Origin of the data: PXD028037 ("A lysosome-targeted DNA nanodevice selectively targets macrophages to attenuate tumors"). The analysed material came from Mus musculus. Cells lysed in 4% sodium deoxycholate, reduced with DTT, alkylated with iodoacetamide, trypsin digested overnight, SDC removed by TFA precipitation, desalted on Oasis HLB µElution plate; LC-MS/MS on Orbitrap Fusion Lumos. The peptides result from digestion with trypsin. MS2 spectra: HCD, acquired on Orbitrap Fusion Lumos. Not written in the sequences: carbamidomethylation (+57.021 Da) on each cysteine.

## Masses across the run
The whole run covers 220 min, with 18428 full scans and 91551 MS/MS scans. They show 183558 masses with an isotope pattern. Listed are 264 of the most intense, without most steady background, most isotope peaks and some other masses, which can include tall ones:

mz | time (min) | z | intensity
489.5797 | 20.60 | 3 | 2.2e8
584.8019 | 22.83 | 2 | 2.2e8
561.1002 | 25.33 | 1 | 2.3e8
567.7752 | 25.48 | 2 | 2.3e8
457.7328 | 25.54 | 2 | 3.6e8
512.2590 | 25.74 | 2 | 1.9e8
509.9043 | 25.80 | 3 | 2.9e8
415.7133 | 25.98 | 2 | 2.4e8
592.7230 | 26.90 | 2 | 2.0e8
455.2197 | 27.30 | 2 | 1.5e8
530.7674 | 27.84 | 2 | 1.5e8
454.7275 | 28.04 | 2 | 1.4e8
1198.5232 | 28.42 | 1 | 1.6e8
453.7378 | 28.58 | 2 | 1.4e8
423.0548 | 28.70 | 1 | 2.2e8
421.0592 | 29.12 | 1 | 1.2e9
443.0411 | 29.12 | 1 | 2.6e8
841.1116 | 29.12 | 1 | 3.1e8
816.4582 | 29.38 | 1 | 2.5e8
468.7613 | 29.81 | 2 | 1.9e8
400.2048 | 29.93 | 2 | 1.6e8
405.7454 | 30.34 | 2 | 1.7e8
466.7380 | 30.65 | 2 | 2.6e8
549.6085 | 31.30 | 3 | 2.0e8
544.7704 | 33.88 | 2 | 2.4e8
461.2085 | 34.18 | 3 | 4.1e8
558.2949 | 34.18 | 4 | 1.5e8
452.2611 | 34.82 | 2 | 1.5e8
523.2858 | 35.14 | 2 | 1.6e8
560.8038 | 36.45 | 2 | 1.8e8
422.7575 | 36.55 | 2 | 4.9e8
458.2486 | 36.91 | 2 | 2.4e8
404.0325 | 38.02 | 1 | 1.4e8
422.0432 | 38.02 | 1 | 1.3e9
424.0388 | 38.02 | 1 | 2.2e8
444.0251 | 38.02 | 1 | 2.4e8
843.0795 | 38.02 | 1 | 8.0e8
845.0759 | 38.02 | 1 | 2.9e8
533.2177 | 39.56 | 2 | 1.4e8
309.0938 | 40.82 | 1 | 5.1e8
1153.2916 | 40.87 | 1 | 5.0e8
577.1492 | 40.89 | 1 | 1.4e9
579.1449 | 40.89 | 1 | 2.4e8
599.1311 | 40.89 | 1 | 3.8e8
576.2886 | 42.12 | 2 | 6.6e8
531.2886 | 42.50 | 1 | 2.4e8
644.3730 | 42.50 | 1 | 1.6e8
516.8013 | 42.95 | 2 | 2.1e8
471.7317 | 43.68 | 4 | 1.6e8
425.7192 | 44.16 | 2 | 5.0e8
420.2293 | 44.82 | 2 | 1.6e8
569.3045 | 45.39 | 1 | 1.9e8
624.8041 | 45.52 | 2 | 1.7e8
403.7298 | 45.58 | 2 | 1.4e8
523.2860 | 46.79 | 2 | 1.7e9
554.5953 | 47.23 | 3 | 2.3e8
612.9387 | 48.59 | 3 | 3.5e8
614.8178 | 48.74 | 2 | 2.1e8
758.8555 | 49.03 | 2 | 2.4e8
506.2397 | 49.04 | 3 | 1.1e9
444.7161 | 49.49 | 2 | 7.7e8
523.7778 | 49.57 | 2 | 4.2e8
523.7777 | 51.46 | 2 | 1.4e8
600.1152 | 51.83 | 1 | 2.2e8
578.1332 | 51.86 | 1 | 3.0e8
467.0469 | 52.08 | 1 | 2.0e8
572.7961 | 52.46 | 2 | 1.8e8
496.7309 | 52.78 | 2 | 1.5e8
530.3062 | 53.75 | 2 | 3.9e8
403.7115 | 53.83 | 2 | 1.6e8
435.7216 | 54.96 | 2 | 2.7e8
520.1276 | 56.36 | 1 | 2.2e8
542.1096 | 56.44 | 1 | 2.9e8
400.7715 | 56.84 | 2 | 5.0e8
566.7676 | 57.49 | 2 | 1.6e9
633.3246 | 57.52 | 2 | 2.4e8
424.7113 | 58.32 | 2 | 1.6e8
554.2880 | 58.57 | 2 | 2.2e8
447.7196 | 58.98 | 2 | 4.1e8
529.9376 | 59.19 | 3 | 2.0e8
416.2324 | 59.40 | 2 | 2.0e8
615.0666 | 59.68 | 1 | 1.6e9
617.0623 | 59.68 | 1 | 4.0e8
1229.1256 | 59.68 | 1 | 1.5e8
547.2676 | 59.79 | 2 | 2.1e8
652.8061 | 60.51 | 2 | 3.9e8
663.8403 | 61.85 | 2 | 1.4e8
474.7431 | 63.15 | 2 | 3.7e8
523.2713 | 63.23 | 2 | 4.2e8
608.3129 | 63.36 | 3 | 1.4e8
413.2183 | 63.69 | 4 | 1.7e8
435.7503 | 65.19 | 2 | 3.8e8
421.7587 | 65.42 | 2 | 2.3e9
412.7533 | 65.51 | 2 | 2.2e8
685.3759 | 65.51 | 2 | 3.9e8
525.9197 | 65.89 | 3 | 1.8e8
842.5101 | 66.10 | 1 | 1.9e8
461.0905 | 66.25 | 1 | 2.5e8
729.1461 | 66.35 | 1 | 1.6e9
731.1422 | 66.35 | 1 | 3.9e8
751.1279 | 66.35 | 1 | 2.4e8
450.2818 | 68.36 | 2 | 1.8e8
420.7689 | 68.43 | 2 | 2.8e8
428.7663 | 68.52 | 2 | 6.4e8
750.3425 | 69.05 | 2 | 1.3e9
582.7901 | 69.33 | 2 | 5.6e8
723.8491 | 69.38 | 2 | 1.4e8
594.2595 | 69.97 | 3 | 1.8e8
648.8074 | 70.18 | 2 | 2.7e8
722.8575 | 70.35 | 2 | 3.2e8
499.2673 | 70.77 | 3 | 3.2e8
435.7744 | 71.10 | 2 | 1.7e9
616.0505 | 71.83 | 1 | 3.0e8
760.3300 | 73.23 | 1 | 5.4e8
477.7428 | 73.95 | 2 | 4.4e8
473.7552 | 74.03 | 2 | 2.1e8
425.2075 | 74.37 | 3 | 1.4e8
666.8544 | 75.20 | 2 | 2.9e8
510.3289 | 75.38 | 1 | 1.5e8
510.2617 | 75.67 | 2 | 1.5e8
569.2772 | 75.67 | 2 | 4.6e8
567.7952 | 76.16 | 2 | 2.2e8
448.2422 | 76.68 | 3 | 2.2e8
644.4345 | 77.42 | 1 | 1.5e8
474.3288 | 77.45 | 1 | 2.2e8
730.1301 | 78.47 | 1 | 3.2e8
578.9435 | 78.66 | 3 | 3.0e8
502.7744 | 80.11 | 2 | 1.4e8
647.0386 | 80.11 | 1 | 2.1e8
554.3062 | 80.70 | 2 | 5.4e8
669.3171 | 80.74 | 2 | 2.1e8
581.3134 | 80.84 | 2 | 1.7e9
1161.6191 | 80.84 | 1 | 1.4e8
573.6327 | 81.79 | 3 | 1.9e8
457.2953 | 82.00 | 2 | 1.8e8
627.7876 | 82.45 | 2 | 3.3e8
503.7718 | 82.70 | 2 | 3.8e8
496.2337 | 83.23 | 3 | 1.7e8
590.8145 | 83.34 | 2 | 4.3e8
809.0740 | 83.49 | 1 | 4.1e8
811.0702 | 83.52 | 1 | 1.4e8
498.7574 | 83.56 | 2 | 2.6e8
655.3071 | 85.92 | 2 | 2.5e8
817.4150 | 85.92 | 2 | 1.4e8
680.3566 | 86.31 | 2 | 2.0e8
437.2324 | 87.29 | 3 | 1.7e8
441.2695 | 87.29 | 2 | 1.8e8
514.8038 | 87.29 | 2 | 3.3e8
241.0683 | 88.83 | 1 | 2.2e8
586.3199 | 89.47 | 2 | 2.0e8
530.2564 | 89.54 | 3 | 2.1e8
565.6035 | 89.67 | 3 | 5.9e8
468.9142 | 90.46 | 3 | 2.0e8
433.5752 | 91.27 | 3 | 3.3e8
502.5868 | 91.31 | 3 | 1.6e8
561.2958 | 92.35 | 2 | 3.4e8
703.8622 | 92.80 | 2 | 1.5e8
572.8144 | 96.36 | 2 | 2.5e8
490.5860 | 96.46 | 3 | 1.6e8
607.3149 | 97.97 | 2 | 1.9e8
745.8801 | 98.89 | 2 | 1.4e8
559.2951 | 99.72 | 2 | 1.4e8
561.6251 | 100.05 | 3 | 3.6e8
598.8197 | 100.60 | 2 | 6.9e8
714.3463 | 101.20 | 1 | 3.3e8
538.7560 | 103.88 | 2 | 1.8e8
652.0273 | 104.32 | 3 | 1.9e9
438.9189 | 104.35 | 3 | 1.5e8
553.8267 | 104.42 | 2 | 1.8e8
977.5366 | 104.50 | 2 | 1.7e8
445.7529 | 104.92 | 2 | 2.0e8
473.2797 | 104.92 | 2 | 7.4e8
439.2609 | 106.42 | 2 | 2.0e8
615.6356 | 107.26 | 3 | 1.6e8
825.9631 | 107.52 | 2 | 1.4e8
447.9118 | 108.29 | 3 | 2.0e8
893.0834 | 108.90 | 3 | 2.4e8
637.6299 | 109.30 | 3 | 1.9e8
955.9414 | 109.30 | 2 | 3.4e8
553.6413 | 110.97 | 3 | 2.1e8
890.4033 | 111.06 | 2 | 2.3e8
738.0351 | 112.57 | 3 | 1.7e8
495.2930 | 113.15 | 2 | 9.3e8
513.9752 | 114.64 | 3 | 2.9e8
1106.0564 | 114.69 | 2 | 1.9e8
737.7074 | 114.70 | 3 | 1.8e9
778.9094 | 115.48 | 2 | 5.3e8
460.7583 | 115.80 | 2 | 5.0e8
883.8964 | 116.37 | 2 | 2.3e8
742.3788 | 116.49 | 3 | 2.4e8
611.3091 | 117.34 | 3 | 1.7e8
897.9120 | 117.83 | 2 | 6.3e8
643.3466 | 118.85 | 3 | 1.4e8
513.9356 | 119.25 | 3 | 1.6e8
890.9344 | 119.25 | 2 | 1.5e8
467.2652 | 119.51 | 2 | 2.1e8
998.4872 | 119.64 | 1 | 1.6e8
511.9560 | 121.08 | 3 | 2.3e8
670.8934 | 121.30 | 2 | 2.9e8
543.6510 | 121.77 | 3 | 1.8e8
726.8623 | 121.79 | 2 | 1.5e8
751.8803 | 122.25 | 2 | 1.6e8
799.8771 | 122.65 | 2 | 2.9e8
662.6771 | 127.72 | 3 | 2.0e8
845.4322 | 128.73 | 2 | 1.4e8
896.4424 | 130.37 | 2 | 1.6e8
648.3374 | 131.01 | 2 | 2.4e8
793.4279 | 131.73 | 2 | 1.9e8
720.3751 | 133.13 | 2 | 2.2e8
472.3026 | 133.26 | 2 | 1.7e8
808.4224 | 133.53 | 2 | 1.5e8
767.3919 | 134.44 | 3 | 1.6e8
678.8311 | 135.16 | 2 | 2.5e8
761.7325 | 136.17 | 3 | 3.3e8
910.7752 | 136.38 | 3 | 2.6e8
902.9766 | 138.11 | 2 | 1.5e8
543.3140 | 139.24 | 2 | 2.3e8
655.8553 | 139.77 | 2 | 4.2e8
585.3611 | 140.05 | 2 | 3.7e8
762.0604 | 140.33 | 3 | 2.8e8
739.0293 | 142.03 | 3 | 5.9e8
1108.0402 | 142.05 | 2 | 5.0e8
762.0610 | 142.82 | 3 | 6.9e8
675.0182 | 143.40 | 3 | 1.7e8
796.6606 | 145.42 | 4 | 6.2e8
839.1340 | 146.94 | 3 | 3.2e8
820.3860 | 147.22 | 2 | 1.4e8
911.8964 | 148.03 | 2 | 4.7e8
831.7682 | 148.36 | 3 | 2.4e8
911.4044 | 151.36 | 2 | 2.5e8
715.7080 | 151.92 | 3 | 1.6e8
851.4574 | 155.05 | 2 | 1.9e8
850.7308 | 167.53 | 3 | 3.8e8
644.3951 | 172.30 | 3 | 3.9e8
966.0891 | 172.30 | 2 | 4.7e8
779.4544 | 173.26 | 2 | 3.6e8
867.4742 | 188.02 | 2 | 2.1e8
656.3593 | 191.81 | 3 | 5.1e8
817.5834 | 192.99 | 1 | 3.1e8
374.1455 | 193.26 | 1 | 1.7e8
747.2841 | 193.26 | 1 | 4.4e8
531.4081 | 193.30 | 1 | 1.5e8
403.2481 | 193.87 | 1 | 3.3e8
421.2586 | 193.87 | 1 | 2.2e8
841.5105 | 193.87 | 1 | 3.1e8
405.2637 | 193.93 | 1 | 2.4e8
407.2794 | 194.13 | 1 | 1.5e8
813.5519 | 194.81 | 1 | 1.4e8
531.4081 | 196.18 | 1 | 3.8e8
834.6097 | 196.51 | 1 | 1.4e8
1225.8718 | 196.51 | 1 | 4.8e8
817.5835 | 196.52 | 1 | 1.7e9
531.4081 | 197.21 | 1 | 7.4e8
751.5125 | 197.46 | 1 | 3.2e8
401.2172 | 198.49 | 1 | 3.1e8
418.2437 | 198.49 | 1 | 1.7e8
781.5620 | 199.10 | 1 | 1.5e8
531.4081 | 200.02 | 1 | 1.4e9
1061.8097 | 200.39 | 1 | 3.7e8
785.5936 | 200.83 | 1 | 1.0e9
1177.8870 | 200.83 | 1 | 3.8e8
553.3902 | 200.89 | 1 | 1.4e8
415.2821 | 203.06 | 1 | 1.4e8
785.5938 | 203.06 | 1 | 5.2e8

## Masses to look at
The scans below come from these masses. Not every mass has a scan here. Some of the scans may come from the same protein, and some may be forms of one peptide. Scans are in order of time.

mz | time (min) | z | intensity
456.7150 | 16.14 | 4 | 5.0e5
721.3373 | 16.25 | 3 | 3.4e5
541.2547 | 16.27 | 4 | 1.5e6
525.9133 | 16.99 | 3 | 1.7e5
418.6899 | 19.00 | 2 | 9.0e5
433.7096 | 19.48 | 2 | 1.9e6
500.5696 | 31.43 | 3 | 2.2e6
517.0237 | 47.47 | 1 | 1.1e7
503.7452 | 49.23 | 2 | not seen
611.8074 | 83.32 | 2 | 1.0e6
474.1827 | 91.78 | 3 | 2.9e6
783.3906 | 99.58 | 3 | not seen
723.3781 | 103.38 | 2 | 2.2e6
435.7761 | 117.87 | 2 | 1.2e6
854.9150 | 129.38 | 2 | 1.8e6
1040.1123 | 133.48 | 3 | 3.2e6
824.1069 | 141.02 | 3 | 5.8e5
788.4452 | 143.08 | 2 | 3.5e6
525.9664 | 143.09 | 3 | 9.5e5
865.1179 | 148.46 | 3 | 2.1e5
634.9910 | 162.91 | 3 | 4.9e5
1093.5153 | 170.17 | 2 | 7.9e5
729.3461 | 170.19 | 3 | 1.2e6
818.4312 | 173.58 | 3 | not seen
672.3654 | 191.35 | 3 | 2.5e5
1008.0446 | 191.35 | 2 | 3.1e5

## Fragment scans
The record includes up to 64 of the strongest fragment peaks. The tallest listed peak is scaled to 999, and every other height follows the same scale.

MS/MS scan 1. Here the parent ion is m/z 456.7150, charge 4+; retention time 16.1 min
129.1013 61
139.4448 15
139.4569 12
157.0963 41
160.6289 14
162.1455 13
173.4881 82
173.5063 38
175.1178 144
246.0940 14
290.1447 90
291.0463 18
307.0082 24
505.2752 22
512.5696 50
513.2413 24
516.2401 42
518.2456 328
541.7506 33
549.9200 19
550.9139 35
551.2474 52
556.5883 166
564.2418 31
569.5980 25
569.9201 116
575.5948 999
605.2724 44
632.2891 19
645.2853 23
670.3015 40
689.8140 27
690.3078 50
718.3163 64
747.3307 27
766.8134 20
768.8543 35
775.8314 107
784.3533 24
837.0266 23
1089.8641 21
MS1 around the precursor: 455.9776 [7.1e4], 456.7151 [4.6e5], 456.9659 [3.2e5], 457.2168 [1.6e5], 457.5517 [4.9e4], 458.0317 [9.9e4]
Peak labels:
  129.1013 a2
  157.0963 b2
  175.1178 y1
  290.1447 y2
  513.2413 y8²⁺
  516.2401 y4
  518.2456 y13³⁺
  541.7506 y9²⁺
  556.5883 y14³⁺
  575.5948 y15³⁺
  645.2853 y5
  670.3015 y11²⁺
  784.3533 y6-NH3
Sequence: VGN(deam)GREQGSHREPEDR (prob. 90%)
From: Pre-mRNA-splicing factor CWC22 homolog (Cwc22, Q8C5N3)

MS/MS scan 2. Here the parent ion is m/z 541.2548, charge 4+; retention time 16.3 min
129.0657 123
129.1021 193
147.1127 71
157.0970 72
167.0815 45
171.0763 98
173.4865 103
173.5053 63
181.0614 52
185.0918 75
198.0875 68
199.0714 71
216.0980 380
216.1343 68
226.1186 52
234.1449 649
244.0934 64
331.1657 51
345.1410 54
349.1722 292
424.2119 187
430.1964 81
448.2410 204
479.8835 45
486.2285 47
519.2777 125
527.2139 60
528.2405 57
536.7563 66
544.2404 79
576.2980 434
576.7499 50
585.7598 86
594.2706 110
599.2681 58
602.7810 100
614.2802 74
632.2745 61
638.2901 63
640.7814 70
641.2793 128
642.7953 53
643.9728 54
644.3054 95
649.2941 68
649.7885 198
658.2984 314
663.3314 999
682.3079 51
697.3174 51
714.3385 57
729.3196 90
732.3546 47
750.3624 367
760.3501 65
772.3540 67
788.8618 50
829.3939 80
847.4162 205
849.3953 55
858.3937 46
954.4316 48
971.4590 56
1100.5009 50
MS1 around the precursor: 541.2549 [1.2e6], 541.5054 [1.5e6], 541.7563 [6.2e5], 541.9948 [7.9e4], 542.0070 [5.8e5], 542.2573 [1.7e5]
Peak labels:
  129.0657 int(GA)
  129.1021 y1-H2O
  147.1127 y1
  157.0970 int(PS-CO)
  167.0815 int(PS-H2O)
  185.0918 int(PS)
  198.0875 b2-H2O
  199.0714 b2-NH3
  216.0980 b2
  216.1343 y2-H2O
  226.1186 int(QP)
  234.1449 y2
  244.0934 int(NE)
  331.1657 y3-H2O
  345.1410 b3
  349.1722 y3
  424.2119 y9²⁺
  448.2410 y4
  486.2285 int(NENK)
  519.2777 y5
  528.2405 b10-NH3²⁺
  536.7563 b10²⁺
  576.2980 y6
  585.7598 b11-NH3²⁺
  594.2706 b11²⁺
  644.3054 b6
  649.2941 b12-H2O²⁺
  649.7885 b12-NH3²⁺
  658.2984 b12²⁺
  663.3314 y7
  732.3546 y8-H2O
  750.3624 y8
  772.3540 b7
  847.4162 y9
Sequence: TNENKGQGKDDQPSSGAVDSK (prob. 99%)
From: Rho GTPase-activating protein 18 (Arhgap18, Q8K0Q5)

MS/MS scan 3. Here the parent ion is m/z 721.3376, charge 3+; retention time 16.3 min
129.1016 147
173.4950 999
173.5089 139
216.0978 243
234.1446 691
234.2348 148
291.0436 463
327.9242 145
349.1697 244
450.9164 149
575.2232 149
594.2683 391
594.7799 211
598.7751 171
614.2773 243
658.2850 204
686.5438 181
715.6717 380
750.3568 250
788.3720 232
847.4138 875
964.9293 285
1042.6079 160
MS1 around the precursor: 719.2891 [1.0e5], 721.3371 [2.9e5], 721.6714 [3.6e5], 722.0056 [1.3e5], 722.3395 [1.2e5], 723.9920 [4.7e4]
Same neutral mass as scan 2, at another charge and at about the same time. The peaks in common include that scan's b2, b11²⁺, b12²⁺, y2, y3, y8 and y9.
Peak labels:
  129.1016 y1-H2O
  216.0978 b2
  234.1446 y2
  349.1697 y3
  594.2683 b11²⁺
  658.2850 b12²⁺
  715.6717 precursor-NH3³⁺
  750.3568 y8
  788.3720 y16²⁺
  847.4138 y9
  964.9293 b19²⁺
Sequence: TNENKGQGKDDQPSSGAVDSK (prob. 90%)
From: Rho GTPase-activating protein 18 (Arhgap18, Q8K0Q5)

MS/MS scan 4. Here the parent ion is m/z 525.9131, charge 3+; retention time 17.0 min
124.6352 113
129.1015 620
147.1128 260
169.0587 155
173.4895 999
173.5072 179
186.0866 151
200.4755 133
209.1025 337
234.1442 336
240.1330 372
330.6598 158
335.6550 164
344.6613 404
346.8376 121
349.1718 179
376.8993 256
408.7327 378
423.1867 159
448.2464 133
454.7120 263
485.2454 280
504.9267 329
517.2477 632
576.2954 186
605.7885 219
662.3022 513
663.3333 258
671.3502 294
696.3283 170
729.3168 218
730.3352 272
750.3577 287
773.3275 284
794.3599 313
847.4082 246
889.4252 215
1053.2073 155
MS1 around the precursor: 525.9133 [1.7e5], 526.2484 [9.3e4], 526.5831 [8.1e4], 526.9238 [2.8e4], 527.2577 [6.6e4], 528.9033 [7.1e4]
Against scan 2, the neutral mass is about 586.27 Da lighter. Recurring here: scan 2's y1, y2, y3, y4, y6, y7, y8 and y9. Moved by the same mass: that scan's b7 to 186.0866 (b2 here).
Peak labels:
  129.1015 y1-H2O
  147.1128 y1
  169.0587 b2-NH3
  186.0866 b2
  234.1442 y2
  349.1718 y3
  448.2464 y4
  576.2954 y6
  663.3333 y7
  729.3168 b7
  750.3577 y8
  847.4082 y9
Sequence: GQGKDDQPSSGAVDSK (prob. 99%)
From: Rho GTPase-activating protein 18 (Arhgap18, Q8K0Q5)

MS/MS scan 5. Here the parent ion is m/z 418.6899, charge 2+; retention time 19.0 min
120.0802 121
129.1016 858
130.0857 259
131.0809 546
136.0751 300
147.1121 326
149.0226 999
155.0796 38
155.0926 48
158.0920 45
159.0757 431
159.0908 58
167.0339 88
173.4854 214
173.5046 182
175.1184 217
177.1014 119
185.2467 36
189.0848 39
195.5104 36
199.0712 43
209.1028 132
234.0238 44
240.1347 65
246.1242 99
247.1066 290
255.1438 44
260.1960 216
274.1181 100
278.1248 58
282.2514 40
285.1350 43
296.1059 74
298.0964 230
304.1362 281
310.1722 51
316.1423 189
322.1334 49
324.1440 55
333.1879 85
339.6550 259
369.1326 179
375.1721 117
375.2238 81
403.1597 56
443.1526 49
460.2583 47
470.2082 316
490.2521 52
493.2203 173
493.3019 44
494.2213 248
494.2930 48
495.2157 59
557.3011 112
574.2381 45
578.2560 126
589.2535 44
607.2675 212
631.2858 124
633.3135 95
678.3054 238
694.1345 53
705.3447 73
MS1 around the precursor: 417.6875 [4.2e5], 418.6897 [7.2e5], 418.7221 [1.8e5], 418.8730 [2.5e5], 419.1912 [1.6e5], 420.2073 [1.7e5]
Peak labels:
  129.1016 y1-H2O
  130.0857 y1-NH3
  136.0751 Y immonium
  147.1121 y1
  304.1362 y4²⁺
  310.1722 y2
  470.2082 y3
  589.2535 y4-H2O
  607.2675 y4
Sequence: GATHCYK (prob. 80%); else GTAHCYK (prob. 10%)
Two adjacent residues could be the other way round.
From: CD177 antigen (Cd177, Q8R2S8), if the peptide is right

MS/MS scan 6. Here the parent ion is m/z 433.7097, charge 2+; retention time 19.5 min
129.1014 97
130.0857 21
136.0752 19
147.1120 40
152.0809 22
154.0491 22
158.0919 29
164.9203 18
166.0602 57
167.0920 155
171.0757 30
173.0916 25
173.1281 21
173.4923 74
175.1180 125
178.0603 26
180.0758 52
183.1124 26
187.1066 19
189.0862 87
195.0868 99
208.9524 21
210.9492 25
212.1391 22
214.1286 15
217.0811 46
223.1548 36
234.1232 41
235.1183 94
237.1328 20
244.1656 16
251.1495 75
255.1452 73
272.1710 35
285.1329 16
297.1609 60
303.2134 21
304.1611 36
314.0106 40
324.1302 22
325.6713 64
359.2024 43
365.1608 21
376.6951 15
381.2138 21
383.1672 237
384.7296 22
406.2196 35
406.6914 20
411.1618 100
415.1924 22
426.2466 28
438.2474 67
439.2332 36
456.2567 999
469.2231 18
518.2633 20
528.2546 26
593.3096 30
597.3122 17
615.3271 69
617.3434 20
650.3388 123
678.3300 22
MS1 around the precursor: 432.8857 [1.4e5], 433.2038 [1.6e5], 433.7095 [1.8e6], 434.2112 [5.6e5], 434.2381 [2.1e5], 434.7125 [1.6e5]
Peak labels:
  158.0919 y1-NH3
  167.0920 int(GH-CO)
  175.1180 y1
  189.0862 a2
  195.0868 int(GH)
  217.0811 b2
  235.1183 int(HP)
  255.1452 y2-NH3
  272.1710 y2
  297.1609 y5²⁺
  324.1302 int(EGH)
  325.6713 y6²⁺
  359.2024 y3
  383.1672 a4
  411.1618 b4
  438.2474 y4-H2O
  439.2332 y4-NH3
  456.2567 y4
  593.3096 y5
  650.3388 y6
Sequence: SEGHPSPR (prob. 99%)
From: Arylsulfatase B (Arsb, P50429)

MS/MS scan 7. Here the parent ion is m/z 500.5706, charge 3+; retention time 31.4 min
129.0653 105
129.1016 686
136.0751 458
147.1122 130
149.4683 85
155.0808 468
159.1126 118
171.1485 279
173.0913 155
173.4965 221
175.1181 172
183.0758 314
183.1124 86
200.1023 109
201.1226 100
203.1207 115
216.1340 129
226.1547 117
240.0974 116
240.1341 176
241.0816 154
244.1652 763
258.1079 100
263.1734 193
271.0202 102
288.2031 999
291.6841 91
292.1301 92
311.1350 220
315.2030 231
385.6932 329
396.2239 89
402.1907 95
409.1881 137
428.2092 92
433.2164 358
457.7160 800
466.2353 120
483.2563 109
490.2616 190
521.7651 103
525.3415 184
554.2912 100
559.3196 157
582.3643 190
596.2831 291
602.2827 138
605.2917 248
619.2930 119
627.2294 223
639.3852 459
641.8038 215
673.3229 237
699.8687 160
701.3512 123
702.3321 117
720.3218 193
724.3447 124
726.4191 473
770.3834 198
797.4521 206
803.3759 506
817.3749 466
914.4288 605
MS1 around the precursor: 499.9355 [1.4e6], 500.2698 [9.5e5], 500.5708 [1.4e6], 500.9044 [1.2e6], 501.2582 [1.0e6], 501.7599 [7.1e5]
Peak labels:
  173.0913 a2
  175.1181 y1
  183.0758 b2-H2O
  288.2031 y2
  311.1350 b3-H2O
  409.1881 y7²⁺
  457.7160 y8²⁺
  483.2563 int(QEKP)
  490.2616 y4
  521.7651 y9²⁺
  605.2917 y5
  627.2294 int(PPDDSD)
  641.8038 y11-NH3²⁺
  720.3218 y6
  817.3749 y7
  914.4288 y8
Sequence: EAQEKPPDDSDLR (prob. 99%)
From: Rho GTPase-activating protein 18 (Arhgap18, Q8K0Q5)
Probably mixed in: VSKQEEASGGPLAPK [z=3] - y1 147.1122, y2 244.1652, b3 315.2030, y5 525.3415, y6 582.3643, y7 639.3852, b6 701.3512, y8 726.4191, y9 797.4521

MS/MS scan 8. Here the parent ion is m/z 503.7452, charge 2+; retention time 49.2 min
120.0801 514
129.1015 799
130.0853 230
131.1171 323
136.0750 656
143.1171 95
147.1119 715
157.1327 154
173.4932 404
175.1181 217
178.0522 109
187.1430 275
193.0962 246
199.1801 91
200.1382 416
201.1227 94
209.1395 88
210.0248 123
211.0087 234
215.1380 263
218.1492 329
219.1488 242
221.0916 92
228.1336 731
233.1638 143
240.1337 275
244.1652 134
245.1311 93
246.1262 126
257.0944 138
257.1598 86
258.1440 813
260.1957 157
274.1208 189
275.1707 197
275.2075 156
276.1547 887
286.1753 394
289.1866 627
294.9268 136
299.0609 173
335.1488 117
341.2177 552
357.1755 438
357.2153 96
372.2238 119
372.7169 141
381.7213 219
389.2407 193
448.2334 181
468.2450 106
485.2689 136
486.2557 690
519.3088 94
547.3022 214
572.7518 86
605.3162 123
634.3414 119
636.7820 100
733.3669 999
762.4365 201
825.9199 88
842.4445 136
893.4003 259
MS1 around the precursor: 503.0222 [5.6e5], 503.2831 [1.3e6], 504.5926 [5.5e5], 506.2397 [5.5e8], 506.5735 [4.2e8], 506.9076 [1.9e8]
Peak labels:
  175.1181 y1
  246.1262 a2
  274.1208 b2
  335.1488 y2
  448.2334 y3
  547.3022 y4
  733.3669 y6
  893.4003 y7
Sequence: LCGEVICR (prob. 90%)
From: FYVE, RhoGEF and PH domain-containing protein 3 (Fgd3, O88842)

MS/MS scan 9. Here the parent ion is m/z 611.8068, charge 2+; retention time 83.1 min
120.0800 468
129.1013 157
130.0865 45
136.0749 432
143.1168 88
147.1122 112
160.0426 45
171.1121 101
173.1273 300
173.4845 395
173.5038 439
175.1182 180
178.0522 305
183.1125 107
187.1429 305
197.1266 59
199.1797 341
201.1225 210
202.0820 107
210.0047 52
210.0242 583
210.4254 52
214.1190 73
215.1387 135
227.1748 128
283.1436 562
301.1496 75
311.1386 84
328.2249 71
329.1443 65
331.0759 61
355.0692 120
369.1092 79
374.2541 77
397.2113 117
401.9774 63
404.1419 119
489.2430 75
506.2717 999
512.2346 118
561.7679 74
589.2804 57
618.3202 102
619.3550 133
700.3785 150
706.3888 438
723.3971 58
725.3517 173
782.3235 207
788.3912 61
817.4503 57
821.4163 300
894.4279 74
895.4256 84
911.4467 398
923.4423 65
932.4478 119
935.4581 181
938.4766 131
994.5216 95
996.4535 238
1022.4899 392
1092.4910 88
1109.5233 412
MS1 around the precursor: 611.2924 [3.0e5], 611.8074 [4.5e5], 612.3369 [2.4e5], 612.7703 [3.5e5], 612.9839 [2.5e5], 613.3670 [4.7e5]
Peak labels:
  120.0800 F immonium
  173.1273 a2
  175.1182 y1
  183.1125 b2-H2O
  201.1225 b2
  404.1419 int(SSND)
  489.2430 y4-NH3
  506.2717 y4
  619.3550 y5
  706.3888 y6
  821.4163 y7
  935.4581 y8
  1022.4899 y9
  1092.4910 y10-NH3
  1109.5233 y10
Sequence: ISSNDSLPSFR (prob. 99%)
From: Rho GTPase-activating protein 18 (Arhgap18, Q8K0Q5)

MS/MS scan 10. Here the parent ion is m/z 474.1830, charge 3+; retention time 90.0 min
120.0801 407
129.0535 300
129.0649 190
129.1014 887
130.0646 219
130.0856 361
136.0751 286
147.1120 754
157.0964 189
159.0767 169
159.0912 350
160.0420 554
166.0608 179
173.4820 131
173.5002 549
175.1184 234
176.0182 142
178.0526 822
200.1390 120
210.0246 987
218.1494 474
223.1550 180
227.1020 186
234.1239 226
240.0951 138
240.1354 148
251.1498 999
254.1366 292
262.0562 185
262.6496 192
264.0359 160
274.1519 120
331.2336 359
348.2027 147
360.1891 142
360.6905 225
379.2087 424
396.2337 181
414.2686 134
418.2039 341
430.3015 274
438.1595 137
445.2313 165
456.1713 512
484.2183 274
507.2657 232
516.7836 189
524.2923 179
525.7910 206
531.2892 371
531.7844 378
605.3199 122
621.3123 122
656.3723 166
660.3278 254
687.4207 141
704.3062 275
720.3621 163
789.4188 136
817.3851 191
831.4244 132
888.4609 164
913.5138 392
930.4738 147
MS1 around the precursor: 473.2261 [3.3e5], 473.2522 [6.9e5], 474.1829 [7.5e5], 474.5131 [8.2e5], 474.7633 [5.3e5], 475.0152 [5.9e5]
Peak labels: -
Sequence: no confident match

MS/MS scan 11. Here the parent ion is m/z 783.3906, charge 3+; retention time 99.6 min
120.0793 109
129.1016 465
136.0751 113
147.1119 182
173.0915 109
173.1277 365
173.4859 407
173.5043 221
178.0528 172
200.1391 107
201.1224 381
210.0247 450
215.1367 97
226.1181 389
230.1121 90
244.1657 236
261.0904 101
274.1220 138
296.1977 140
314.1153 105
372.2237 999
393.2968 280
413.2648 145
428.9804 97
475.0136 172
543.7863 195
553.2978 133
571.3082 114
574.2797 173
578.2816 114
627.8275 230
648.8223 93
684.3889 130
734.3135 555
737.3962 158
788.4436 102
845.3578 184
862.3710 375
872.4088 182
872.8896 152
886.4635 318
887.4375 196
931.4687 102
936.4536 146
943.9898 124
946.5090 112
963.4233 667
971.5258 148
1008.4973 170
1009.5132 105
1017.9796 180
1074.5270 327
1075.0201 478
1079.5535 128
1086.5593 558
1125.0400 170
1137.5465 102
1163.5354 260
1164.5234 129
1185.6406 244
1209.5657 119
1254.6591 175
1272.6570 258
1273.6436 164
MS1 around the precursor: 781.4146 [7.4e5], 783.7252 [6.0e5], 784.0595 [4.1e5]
Peak labels:
  120.0793 F immonium
  129.1016 y1-H2O
  147.1119 y1
  173.1277 a2
  201.1224 b2
  215.1367 int(TL)
  226.1181 int(PQ)
  230.1121 int(TQ)
  296.1977 b3-H2O
  372.2237 y3
  543.7863 b9²⁺
  574.2797 y5
  627.8275 b11-H2O²⁺
  734.3135 y6
  845.3578 y7-NH3
  862.3710 y7
  931.4687 b16²⁺
  963.4233 y8
  971.5258 b8
  1017.9796 y17²⁺
  1074.5270 y18²⁺
  1075.0201 y18²⁺+i
  1086.5593 b9
  1125.0400 y19²⁺
  1163.5354 y10
  1185.6406 b10
  1254.6591 b11-H2O
  1272.6570 b11
Sequence: VTLFRPQEDVSLTQCSDPQK (prob. 99%)
From: FYVE, RhoGEF and PH domain-containing protein 3 (Fgd3, O88842)

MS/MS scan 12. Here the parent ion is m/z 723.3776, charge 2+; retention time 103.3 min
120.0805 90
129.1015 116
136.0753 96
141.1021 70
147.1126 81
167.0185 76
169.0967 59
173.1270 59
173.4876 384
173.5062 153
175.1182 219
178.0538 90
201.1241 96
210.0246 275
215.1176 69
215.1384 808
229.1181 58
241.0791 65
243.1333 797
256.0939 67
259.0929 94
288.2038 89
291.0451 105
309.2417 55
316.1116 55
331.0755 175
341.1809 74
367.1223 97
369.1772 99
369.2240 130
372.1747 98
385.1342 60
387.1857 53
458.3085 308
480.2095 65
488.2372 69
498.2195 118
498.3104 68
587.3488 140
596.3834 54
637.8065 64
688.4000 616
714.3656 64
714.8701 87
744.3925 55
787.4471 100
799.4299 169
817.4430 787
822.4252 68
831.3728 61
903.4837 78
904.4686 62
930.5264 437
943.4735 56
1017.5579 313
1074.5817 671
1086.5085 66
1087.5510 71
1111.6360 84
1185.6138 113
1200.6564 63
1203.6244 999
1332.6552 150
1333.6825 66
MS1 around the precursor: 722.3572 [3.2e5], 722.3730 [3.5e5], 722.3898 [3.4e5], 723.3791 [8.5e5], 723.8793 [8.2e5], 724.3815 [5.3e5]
Peak labels:
  173.1270 int(SL-CO)
  175.1182 y1
  201.1241 int(SL)
  215.1384 a2
  243.1333 b2
  259.0929 int(EE)
  288.2038 y2
  316.1116 int(EEG)
  372.1747 b3
  387.1857 int(EGSL)
  458.3085 y4
  498.2195 b5-H2O
  587.3488 y5
  688.4000 y6
  714.3656 precursor-H2O²⁺
  714.8701 precursor-NH3²⁺
  799.4299 y7-H2O
  817.4430 y7
  930.5264 y8
  1017.5579 y9
  1074.5817 y10
  1185.6138 y11-H2O
  1203.6244 y11
  1332.6552 y12
Sequence: IEEGSLETEGLLR (prob. 99%)
From: Rho GTPase-activating protein 18 (Arhgap18, Q8K0Q5)

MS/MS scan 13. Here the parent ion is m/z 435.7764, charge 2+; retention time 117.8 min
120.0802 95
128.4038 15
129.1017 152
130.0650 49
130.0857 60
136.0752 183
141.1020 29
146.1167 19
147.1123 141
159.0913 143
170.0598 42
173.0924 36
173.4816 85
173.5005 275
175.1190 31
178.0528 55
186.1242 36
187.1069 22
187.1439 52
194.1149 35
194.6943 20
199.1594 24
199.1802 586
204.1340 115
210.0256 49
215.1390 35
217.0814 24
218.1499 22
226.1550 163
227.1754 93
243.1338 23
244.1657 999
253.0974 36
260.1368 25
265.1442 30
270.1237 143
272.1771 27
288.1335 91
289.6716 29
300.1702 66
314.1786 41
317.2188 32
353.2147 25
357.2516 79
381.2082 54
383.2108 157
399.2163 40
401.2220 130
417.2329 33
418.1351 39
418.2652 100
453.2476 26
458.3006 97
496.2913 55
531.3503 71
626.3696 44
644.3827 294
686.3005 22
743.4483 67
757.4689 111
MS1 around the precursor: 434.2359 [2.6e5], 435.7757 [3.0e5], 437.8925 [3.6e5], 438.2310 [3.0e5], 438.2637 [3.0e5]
Peak labels:
  129.1017 y1-H2O
  130.0857 y1-NH3
  147.1123 y1
  159.0913 W immonium
  187.1439 int(TI-CO)
  199.1802 a2
  215.1390 int(TI)
  226.1550 y2-H2O
  227.1754 b2
  244.1657 y2
  270.1237 int(WT-H2O)
  272.1771 int(LW-CO)
  288.1335 int(WT)
  300.1702 int(LW)
  314.1786 y5-NH3²⁺
  357.2516 y3
  383.2108 int(LWT-H2O)
  401.2220 int(LWT)
  458.3006 y4
  496.2913 b4-H2O
  626.3696 y5-H2O
  644.3827 y5
  757.4689 y6
Sequence: ILWTIPK (prob. 99%)
From: Rho GTPase-activating protein 18 (Arhgap18, Q8K0Q5)

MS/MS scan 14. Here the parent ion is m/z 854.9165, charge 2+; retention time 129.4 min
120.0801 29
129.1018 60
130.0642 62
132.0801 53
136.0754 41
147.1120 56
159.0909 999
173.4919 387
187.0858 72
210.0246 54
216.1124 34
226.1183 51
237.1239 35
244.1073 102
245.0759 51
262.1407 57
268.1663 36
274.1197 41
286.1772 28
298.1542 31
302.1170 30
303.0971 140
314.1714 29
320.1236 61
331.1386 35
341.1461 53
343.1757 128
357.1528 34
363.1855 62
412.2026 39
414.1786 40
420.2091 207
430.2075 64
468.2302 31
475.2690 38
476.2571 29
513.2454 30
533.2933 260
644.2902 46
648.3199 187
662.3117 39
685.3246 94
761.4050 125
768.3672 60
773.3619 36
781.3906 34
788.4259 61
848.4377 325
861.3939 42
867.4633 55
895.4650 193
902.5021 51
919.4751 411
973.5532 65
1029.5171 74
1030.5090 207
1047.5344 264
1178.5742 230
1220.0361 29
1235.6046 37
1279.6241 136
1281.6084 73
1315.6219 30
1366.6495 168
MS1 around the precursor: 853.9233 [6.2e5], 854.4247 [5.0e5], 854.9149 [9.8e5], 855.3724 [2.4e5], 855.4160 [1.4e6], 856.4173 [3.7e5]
Peak labels:
  129.1018 a2
  147.1120 y1
  159.0909 W immonium
  216.1124 int(GW-CO)
  244.1073 int(GW)
  262.1407 y2
  274.1197 int(WS)
  331.1386 int(GWS)
  343.1757 b3
  363.1855 y3
  412.2026 b4-H2O
  420.2091 y4
  430.2075 b4
  513.2454 b5-H2O
  533.2933 y5
  644.2902 b6-H2O
  648.3199 y6
  761.4050 y7
  848.4377 y8
  861.3939 b8
  919.4751 y9
  1029.5171 y10-H2O
  1030.5090 y10-NH3
  1047.5344 y10
  1178.5742 y11
  1279.6241 y12
  1366.6495 y13
Sequence: VGWSTMQASLDLGTDK (prob. 99%)
From: ATP-dependent RNA helicase DDX1 (Ddx1, Q91VR5)

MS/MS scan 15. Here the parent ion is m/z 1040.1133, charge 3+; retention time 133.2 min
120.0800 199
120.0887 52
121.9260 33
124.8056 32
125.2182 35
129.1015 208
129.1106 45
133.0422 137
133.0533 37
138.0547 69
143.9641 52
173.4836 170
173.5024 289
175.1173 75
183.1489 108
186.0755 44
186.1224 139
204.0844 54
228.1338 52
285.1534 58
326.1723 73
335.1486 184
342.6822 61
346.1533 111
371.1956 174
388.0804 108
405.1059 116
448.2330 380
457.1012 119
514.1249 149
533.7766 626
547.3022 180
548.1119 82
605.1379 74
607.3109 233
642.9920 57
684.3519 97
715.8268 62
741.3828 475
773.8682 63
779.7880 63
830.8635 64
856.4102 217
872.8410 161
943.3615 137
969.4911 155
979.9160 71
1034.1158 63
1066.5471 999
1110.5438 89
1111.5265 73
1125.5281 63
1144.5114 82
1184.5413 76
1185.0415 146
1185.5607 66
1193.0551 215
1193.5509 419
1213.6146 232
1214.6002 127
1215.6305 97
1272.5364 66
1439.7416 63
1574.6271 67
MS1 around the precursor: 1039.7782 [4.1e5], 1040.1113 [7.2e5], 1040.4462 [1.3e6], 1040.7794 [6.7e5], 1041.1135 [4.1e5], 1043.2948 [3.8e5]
Peak labels: -
Sequence: none found

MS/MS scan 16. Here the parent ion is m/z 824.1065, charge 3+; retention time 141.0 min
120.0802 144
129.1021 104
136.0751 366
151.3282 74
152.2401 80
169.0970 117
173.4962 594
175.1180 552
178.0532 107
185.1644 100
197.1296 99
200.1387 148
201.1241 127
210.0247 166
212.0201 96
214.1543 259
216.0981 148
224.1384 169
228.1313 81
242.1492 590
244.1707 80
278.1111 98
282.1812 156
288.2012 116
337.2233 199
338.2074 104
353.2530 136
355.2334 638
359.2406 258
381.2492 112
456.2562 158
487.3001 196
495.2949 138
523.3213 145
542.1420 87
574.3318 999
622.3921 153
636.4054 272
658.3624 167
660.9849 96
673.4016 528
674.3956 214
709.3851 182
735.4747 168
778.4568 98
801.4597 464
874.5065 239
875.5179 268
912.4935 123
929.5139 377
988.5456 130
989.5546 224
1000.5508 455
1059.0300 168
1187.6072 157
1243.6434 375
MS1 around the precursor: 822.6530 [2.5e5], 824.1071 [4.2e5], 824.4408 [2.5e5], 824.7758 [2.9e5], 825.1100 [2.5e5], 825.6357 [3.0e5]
Peak labels:
  136.0751 Y immonium
  169.0970 int(PA)
  175.1180 y1
  214.1543 a2
  216.0981 int(SQ)
  224.1384 b2-H2O
  242.1492 b2
  278.1111 int(NY)
  282.1812 int(IPA)
  288.2012 y2
  337.2233 b3-H2O
  338.2074 b3-NH3
  355.2334 b3
  359.2406 y3
  381.2492 int(PALV)
  456.2562 y8-H2O²⁺
  487.3001 y4
  495.2949 int(PALVN)
  523.3213 b5
  574.3318 y5
  636.4054 b6
  673.4016 y6
  735.4747 b7
  801.4597 y7
  912.4935 y8-NH3
  929.5139 y8
  1000.5508 y9
  1243.6434 y12
Sequence: QLIPALVNYSQGGEAQQVSQAIR (prob. 99%)
From: Vacuolar protein sorting-associated protein 18 homolog (Vps18, Q8R307)

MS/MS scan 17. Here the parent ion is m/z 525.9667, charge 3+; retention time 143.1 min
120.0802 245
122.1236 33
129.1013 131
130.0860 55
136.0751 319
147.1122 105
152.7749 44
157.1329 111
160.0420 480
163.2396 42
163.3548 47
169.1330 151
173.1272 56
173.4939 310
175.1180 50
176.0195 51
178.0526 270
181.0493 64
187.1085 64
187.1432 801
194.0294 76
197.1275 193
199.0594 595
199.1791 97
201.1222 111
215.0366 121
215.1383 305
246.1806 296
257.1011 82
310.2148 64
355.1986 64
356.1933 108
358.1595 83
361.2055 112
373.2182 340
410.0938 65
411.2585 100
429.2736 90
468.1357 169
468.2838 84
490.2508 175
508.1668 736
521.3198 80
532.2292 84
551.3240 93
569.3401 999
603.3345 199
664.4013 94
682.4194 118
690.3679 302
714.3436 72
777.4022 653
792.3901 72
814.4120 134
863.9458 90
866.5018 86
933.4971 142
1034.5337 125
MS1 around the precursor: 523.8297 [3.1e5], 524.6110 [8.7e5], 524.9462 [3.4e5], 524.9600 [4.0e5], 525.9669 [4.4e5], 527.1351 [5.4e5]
Peak labels:
  129.1013 y1-H2O
  130.0860 y1-NH3
  147.1122 y1
  187.1432 a2
  197.1275 b2-H2O
  215.1383 b2
  246.1806 y2
  310.2148 b3-H2O
  358.1595 int(LED)
  361.2055 y3
  411.2585 b4-H2O
  429.2736 b4
  490.2508 y4
  603.3345 y5
  682.4194 b7-H2O
  690.3679 y6
  777.4022 y7
  933.4971 y9
  1034.5337 y10
Sequence: TILTLTGVSSLEDVK (prob. 99%)
From: Glycerol-3-phosphate phosphatase (Pgp, Q8CHP8)

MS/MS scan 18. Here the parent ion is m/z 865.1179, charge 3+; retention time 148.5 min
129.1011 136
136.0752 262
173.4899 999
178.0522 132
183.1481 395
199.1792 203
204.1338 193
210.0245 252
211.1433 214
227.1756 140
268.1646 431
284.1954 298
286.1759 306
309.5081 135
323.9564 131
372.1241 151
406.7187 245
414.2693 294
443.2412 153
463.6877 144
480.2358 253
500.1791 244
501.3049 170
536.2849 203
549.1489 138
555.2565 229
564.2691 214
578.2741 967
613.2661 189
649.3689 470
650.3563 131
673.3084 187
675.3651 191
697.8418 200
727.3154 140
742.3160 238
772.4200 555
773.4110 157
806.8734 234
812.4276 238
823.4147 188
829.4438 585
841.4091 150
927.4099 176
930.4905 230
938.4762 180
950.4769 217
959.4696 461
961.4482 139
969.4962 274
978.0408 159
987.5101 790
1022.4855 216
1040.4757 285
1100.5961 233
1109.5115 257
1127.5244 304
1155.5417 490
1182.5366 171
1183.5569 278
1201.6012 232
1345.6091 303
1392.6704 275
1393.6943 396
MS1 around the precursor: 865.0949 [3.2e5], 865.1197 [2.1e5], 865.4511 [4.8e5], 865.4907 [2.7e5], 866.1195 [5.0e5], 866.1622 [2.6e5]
Peak labels:
  129.1011 y1-H2O
  204.1338 y2
  268.1646 int(PLG)
  406.7187 y9-NH3²⁺
  414.2693 y4
  501.3049 y5
  675.3651 y7
  727.3154 b7
  772.4200 y8
  812.4276 y9-NH3
  829.4438 y9
  927.4099 b9
  930.4905 y10
  969.4962 y11-H2O
  987.5101 y11
  1022.4855 b10-H2O
  1040.4757 b10
  1100.5961 y12
  1109.5115 b11-H2O
  1127.5244 b11
Sequence: SPSTPQEEAISPLGVLGTGPSSSPLGK (prob. 99%)
From: a variant or close relative of FYVE, RhoGEF and PH domain-containing protein 3 (Fgd3, O88842)
Probably mixed in: HGLEVIYM(ox)IEPIDEYCVQQLK [z=3] - b5 536.2849, b6 649.3689, y7 938.4762, b8 959.4696

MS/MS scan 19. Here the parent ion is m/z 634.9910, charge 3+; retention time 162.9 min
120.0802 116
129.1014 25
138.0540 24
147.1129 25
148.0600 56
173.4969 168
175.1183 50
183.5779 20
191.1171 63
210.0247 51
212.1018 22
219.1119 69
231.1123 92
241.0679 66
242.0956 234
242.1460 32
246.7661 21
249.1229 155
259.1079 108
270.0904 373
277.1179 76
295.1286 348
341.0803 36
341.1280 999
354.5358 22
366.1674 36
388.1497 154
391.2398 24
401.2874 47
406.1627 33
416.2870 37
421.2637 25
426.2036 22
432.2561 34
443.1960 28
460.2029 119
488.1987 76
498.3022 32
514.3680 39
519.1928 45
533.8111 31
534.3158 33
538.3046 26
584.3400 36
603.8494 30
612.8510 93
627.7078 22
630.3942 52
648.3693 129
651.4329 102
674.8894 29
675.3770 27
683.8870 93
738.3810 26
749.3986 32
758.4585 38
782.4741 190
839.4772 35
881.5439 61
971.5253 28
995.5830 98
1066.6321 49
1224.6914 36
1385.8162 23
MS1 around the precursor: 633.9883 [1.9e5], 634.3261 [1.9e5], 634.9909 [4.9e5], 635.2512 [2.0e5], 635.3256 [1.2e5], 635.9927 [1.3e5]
Peak labels:
  120.0802 F immonium
  175.1183 y1
  249.1229 a2
  259.1079 b2-H2O
  277.1179 b2
  388.1497 b3-H2O
  401.2874 y3
  406.1627 b3
  498.3022 y8²⁺
  514.3680 y4
  519.1928 b4-H2O
  533.8111 y9²⁺
  534.3158 y9²⁺+i
  584.3400 y10²⁺
  603.8494 y11-H2O²⁺
  612.8510 y11²⁺
  648.3693 y12²⁺
  651.4329 y5
  674.8894 y13-H2O²⁺
  675.3770 y13-NH3²⁺
  683.8870 y13²⁺
  749.3986 y14²⁺
  782.4741 y6
  881.5439 y7
  995.5830 y8
  1066.6321 y9
  1224.6914 y11
Sequence: EFEMAAGTANVMHLLIR (prob. 99%)
From: Rho GTPase-activating protein 18 (Arhgap18, Q8K0Q5)

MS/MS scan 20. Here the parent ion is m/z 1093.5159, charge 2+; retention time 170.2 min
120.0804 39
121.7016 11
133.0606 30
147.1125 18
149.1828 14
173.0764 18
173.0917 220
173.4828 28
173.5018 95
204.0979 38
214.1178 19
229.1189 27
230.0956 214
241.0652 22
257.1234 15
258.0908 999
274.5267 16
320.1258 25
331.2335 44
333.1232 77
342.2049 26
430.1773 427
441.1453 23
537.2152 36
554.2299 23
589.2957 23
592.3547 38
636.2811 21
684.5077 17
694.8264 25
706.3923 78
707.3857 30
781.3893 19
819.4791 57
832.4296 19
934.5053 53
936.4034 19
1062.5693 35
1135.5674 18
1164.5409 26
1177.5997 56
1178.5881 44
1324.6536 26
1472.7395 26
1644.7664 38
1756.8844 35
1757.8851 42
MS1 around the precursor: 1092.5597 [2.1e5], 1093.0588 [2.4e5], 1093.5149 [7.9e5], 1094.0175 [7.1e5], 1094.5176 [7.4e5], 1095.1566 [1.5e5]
Peak labels:
  120.0804 F immonium
  173.0917 y2
  229.1189 b2
  320.1258 int(FDG)
  333.1232 y3
  342.2049 b3
  430.1773 y4
  589.2957 b10²⁺
  592.3547 b5
  706.3923 b6
  819.4791 b7
  934.5053 b8
  1062.5693 b9
  1177.5997 b10
  1324.6536 b11
  1756.8844 b15
  1757.8851 b15+i
Sequence: VELLHNIDQDFFDGLPCPG (prob. 99%)
From: Arylsulfatase B (Arsb, P50429)

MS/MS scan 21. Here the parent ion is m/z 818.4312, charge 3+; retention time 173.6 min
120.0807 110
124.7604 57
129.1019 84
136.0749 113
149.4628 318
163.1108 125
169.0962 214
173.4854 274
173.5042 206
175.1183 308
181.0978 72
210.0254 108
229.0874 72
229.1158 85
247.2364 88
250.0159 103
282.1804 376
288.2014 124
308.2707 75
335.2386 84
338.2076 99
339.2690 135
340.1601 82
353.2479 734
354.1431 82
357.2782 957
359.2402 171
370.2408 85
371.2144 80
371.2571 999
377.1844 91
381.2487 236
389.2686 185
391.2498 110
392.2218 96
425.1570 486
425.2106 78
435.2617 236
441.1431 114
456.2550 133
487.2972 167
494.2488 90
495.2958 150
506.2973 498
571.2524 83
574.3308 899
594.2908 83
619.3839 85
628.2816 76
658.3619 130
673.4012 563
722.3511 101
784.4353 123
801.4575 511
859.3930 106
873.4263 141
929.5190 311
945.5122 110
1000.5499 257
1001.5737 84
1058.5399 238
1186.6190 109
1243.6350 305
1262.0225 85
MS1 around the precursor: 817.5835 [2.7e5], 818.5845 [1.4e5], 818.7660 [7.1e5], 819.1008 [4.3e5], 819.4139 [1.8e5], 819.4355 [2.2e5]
Compared with scan 16, the neutral mass is about 17.03 Da lighter. Shared peaks include scan 16's y3, y4, y5, y6, y7, y8, y9 and y12. Shifted by that mass: scan 16's b3 to 338.2076, b5 to 506.2973, b6 to 619.3839.
Peak labels:
  136.0749 Y immonium
  175.1183 y1
  282.1804 int(IPA)
  288.2014 y2
  338.2076 b3
  359.2402 y3
  377.1844 int(VNY)
  381.2487 int(PALV)
  392.2218 y7-H2O²⁺
  435.2617 b4
  456.2550 y8-H2O²⁺
  487.2972 y4
  495.2958 int(PALVN)
  506.2973 b5
  574.3308 y5
  619.3839 b6
  673.4012 y6
  784.4353 y7-NH3
  801.4575 y7
  929.5190 y8
  1000.5499 y9
  1058.5399 y20²⁺
  1186.6190 y11
  1243.6350 y12
Sequence: (pyro)-QLIPALVNYSQGGEAQQVSQAIR (prob. 99%)
From: Vacuolar protein sorting-associated protein 18 homolog (Vps18, Q8R307)

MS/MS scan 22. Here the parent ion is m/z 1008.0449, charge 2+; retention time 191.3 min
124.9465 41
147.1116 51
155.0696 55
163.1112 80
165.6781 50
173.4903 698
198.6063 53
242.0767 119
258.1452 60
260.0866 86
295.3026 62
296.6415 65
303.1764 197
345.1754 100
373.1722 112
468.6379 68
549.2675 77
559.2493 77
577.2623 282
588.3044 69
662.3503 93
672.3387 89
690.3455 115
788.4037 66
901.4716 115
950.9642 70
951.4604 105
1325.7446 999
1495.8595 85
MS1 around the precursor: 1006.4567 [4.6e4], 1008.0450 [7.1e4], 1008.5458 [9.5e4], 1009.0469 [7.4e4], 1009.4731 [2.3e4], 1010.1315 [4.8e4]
Peak labels:
  242.0767 b3-H2O
  258.1452 int(SGL)
  260.0866 b3
  303.1764 y2
  345.1754 a4
  373.1722 b4
  549.2675 a6
  559.2493 b6-H2O
  577.2623 b6
  662.3503 a7
  672.3387 b7-H2O
  690.3455 b7
  788.4037 y6
  901.4716 y7
  1325.7446 y11
  1495.8595 y13
Sequence: DSGLFGIPLTILLEQDQR (prob. 90%)
From: Rho GTPase-activating protein 18 (Arhgap18, Q8K0Q5)

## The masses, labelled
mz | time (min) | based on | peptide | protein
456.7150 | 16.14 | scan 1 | VGN(deam)GREQGSHREPEDR | Cwc22
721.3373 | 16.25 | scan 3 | TNENKGQGKDDQPSSGAVDSK | Arhgap18
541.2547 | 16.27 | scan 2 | TNENKGQGKDDQPSSGAVDSK | Arhgap18
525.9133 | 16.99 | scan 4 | GQGKDDQPSSGAVDSK | Arhgap18
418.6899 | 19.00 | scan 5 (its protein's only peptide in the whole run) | GATHCYK (uncertain) | Cd177, if the peptide is right (rests on one peptide)
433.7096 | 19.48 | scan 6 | SEGHPSPR | Arsb
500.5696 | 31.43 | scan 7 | EAQEKPPDDSDLR | Arhgap18
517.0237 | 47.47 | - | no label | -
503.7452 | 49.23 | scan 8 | LCGEVICR | Fgd3
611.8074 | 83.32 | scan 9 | ISSNDSLPSFR | Arhgap18
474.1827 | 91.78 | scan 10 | no label | -
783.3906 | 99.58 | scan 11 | VTLFRPQEDVSLTQCSDPQK | Fgd3
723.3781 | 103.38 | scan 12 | IEEGSLETEGLLR | Arhgap18
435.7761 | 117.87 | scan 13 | ILWTIPK | Arhgap18
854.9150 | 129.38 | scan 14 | VGWSTMQASLDLGTDK | Ddx1
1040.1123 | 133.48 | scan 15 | no label | -
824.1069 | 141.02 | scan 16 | QLIPALVNYSQGGEAQQVSQAIR | Vps18
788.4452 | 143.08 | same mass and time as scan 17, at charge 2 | TILTLTGVSSLEDVK | Pgp
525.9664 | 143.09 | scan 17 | TILTLTGVSSLEDVK | Pgp
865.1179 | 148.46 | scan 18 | SPSTPQEEAISPLGVLGTGPSSSPLGK | a variant or close relative of Fgd3
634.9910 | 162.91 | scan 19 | EFEMAAGTANVMHLLIR | Arhgap18
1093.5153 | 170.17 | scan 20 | VELLHNIDQDFFDGLPCPG | Arsb
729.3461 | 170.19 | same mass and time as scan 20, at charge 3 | VELLHNIDQDFFDGLPCPG | Arsb
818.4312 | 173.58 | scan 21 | (pyro)-QLIPALVNYSQGGEAQQVSQAIR | Vps18
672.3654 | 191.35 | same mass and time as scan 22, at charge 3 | DSGLFGIPLTILLEQDQR | Arhgap18
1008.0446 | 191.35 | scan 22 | DSGLFGIPLTILLEQDQR | Arhgap18

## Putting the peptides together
- Scans 2, 3, 4, 7, 9, 12, 13, 19 and 22: 8 peptides of Rho GTPase-activating protein 18 (Arhgap18, Q8K0Q5). These scans cover residues 178-190, 194-214, 255-265, 318-335, 353-365, 501-517 and 521-527 of its 663 residues.
- Scans 6 and 20: 2 peptides of Arylsulfatase B (Arsb, P50429). These scans cover residues 382-408 of its 534 residues.
- Scans 8, 11 and 18: 3 peptides of FYVE, RhoGEF and PH domain-containing protein 3 (Fgd3, O88842) or of its close relatives.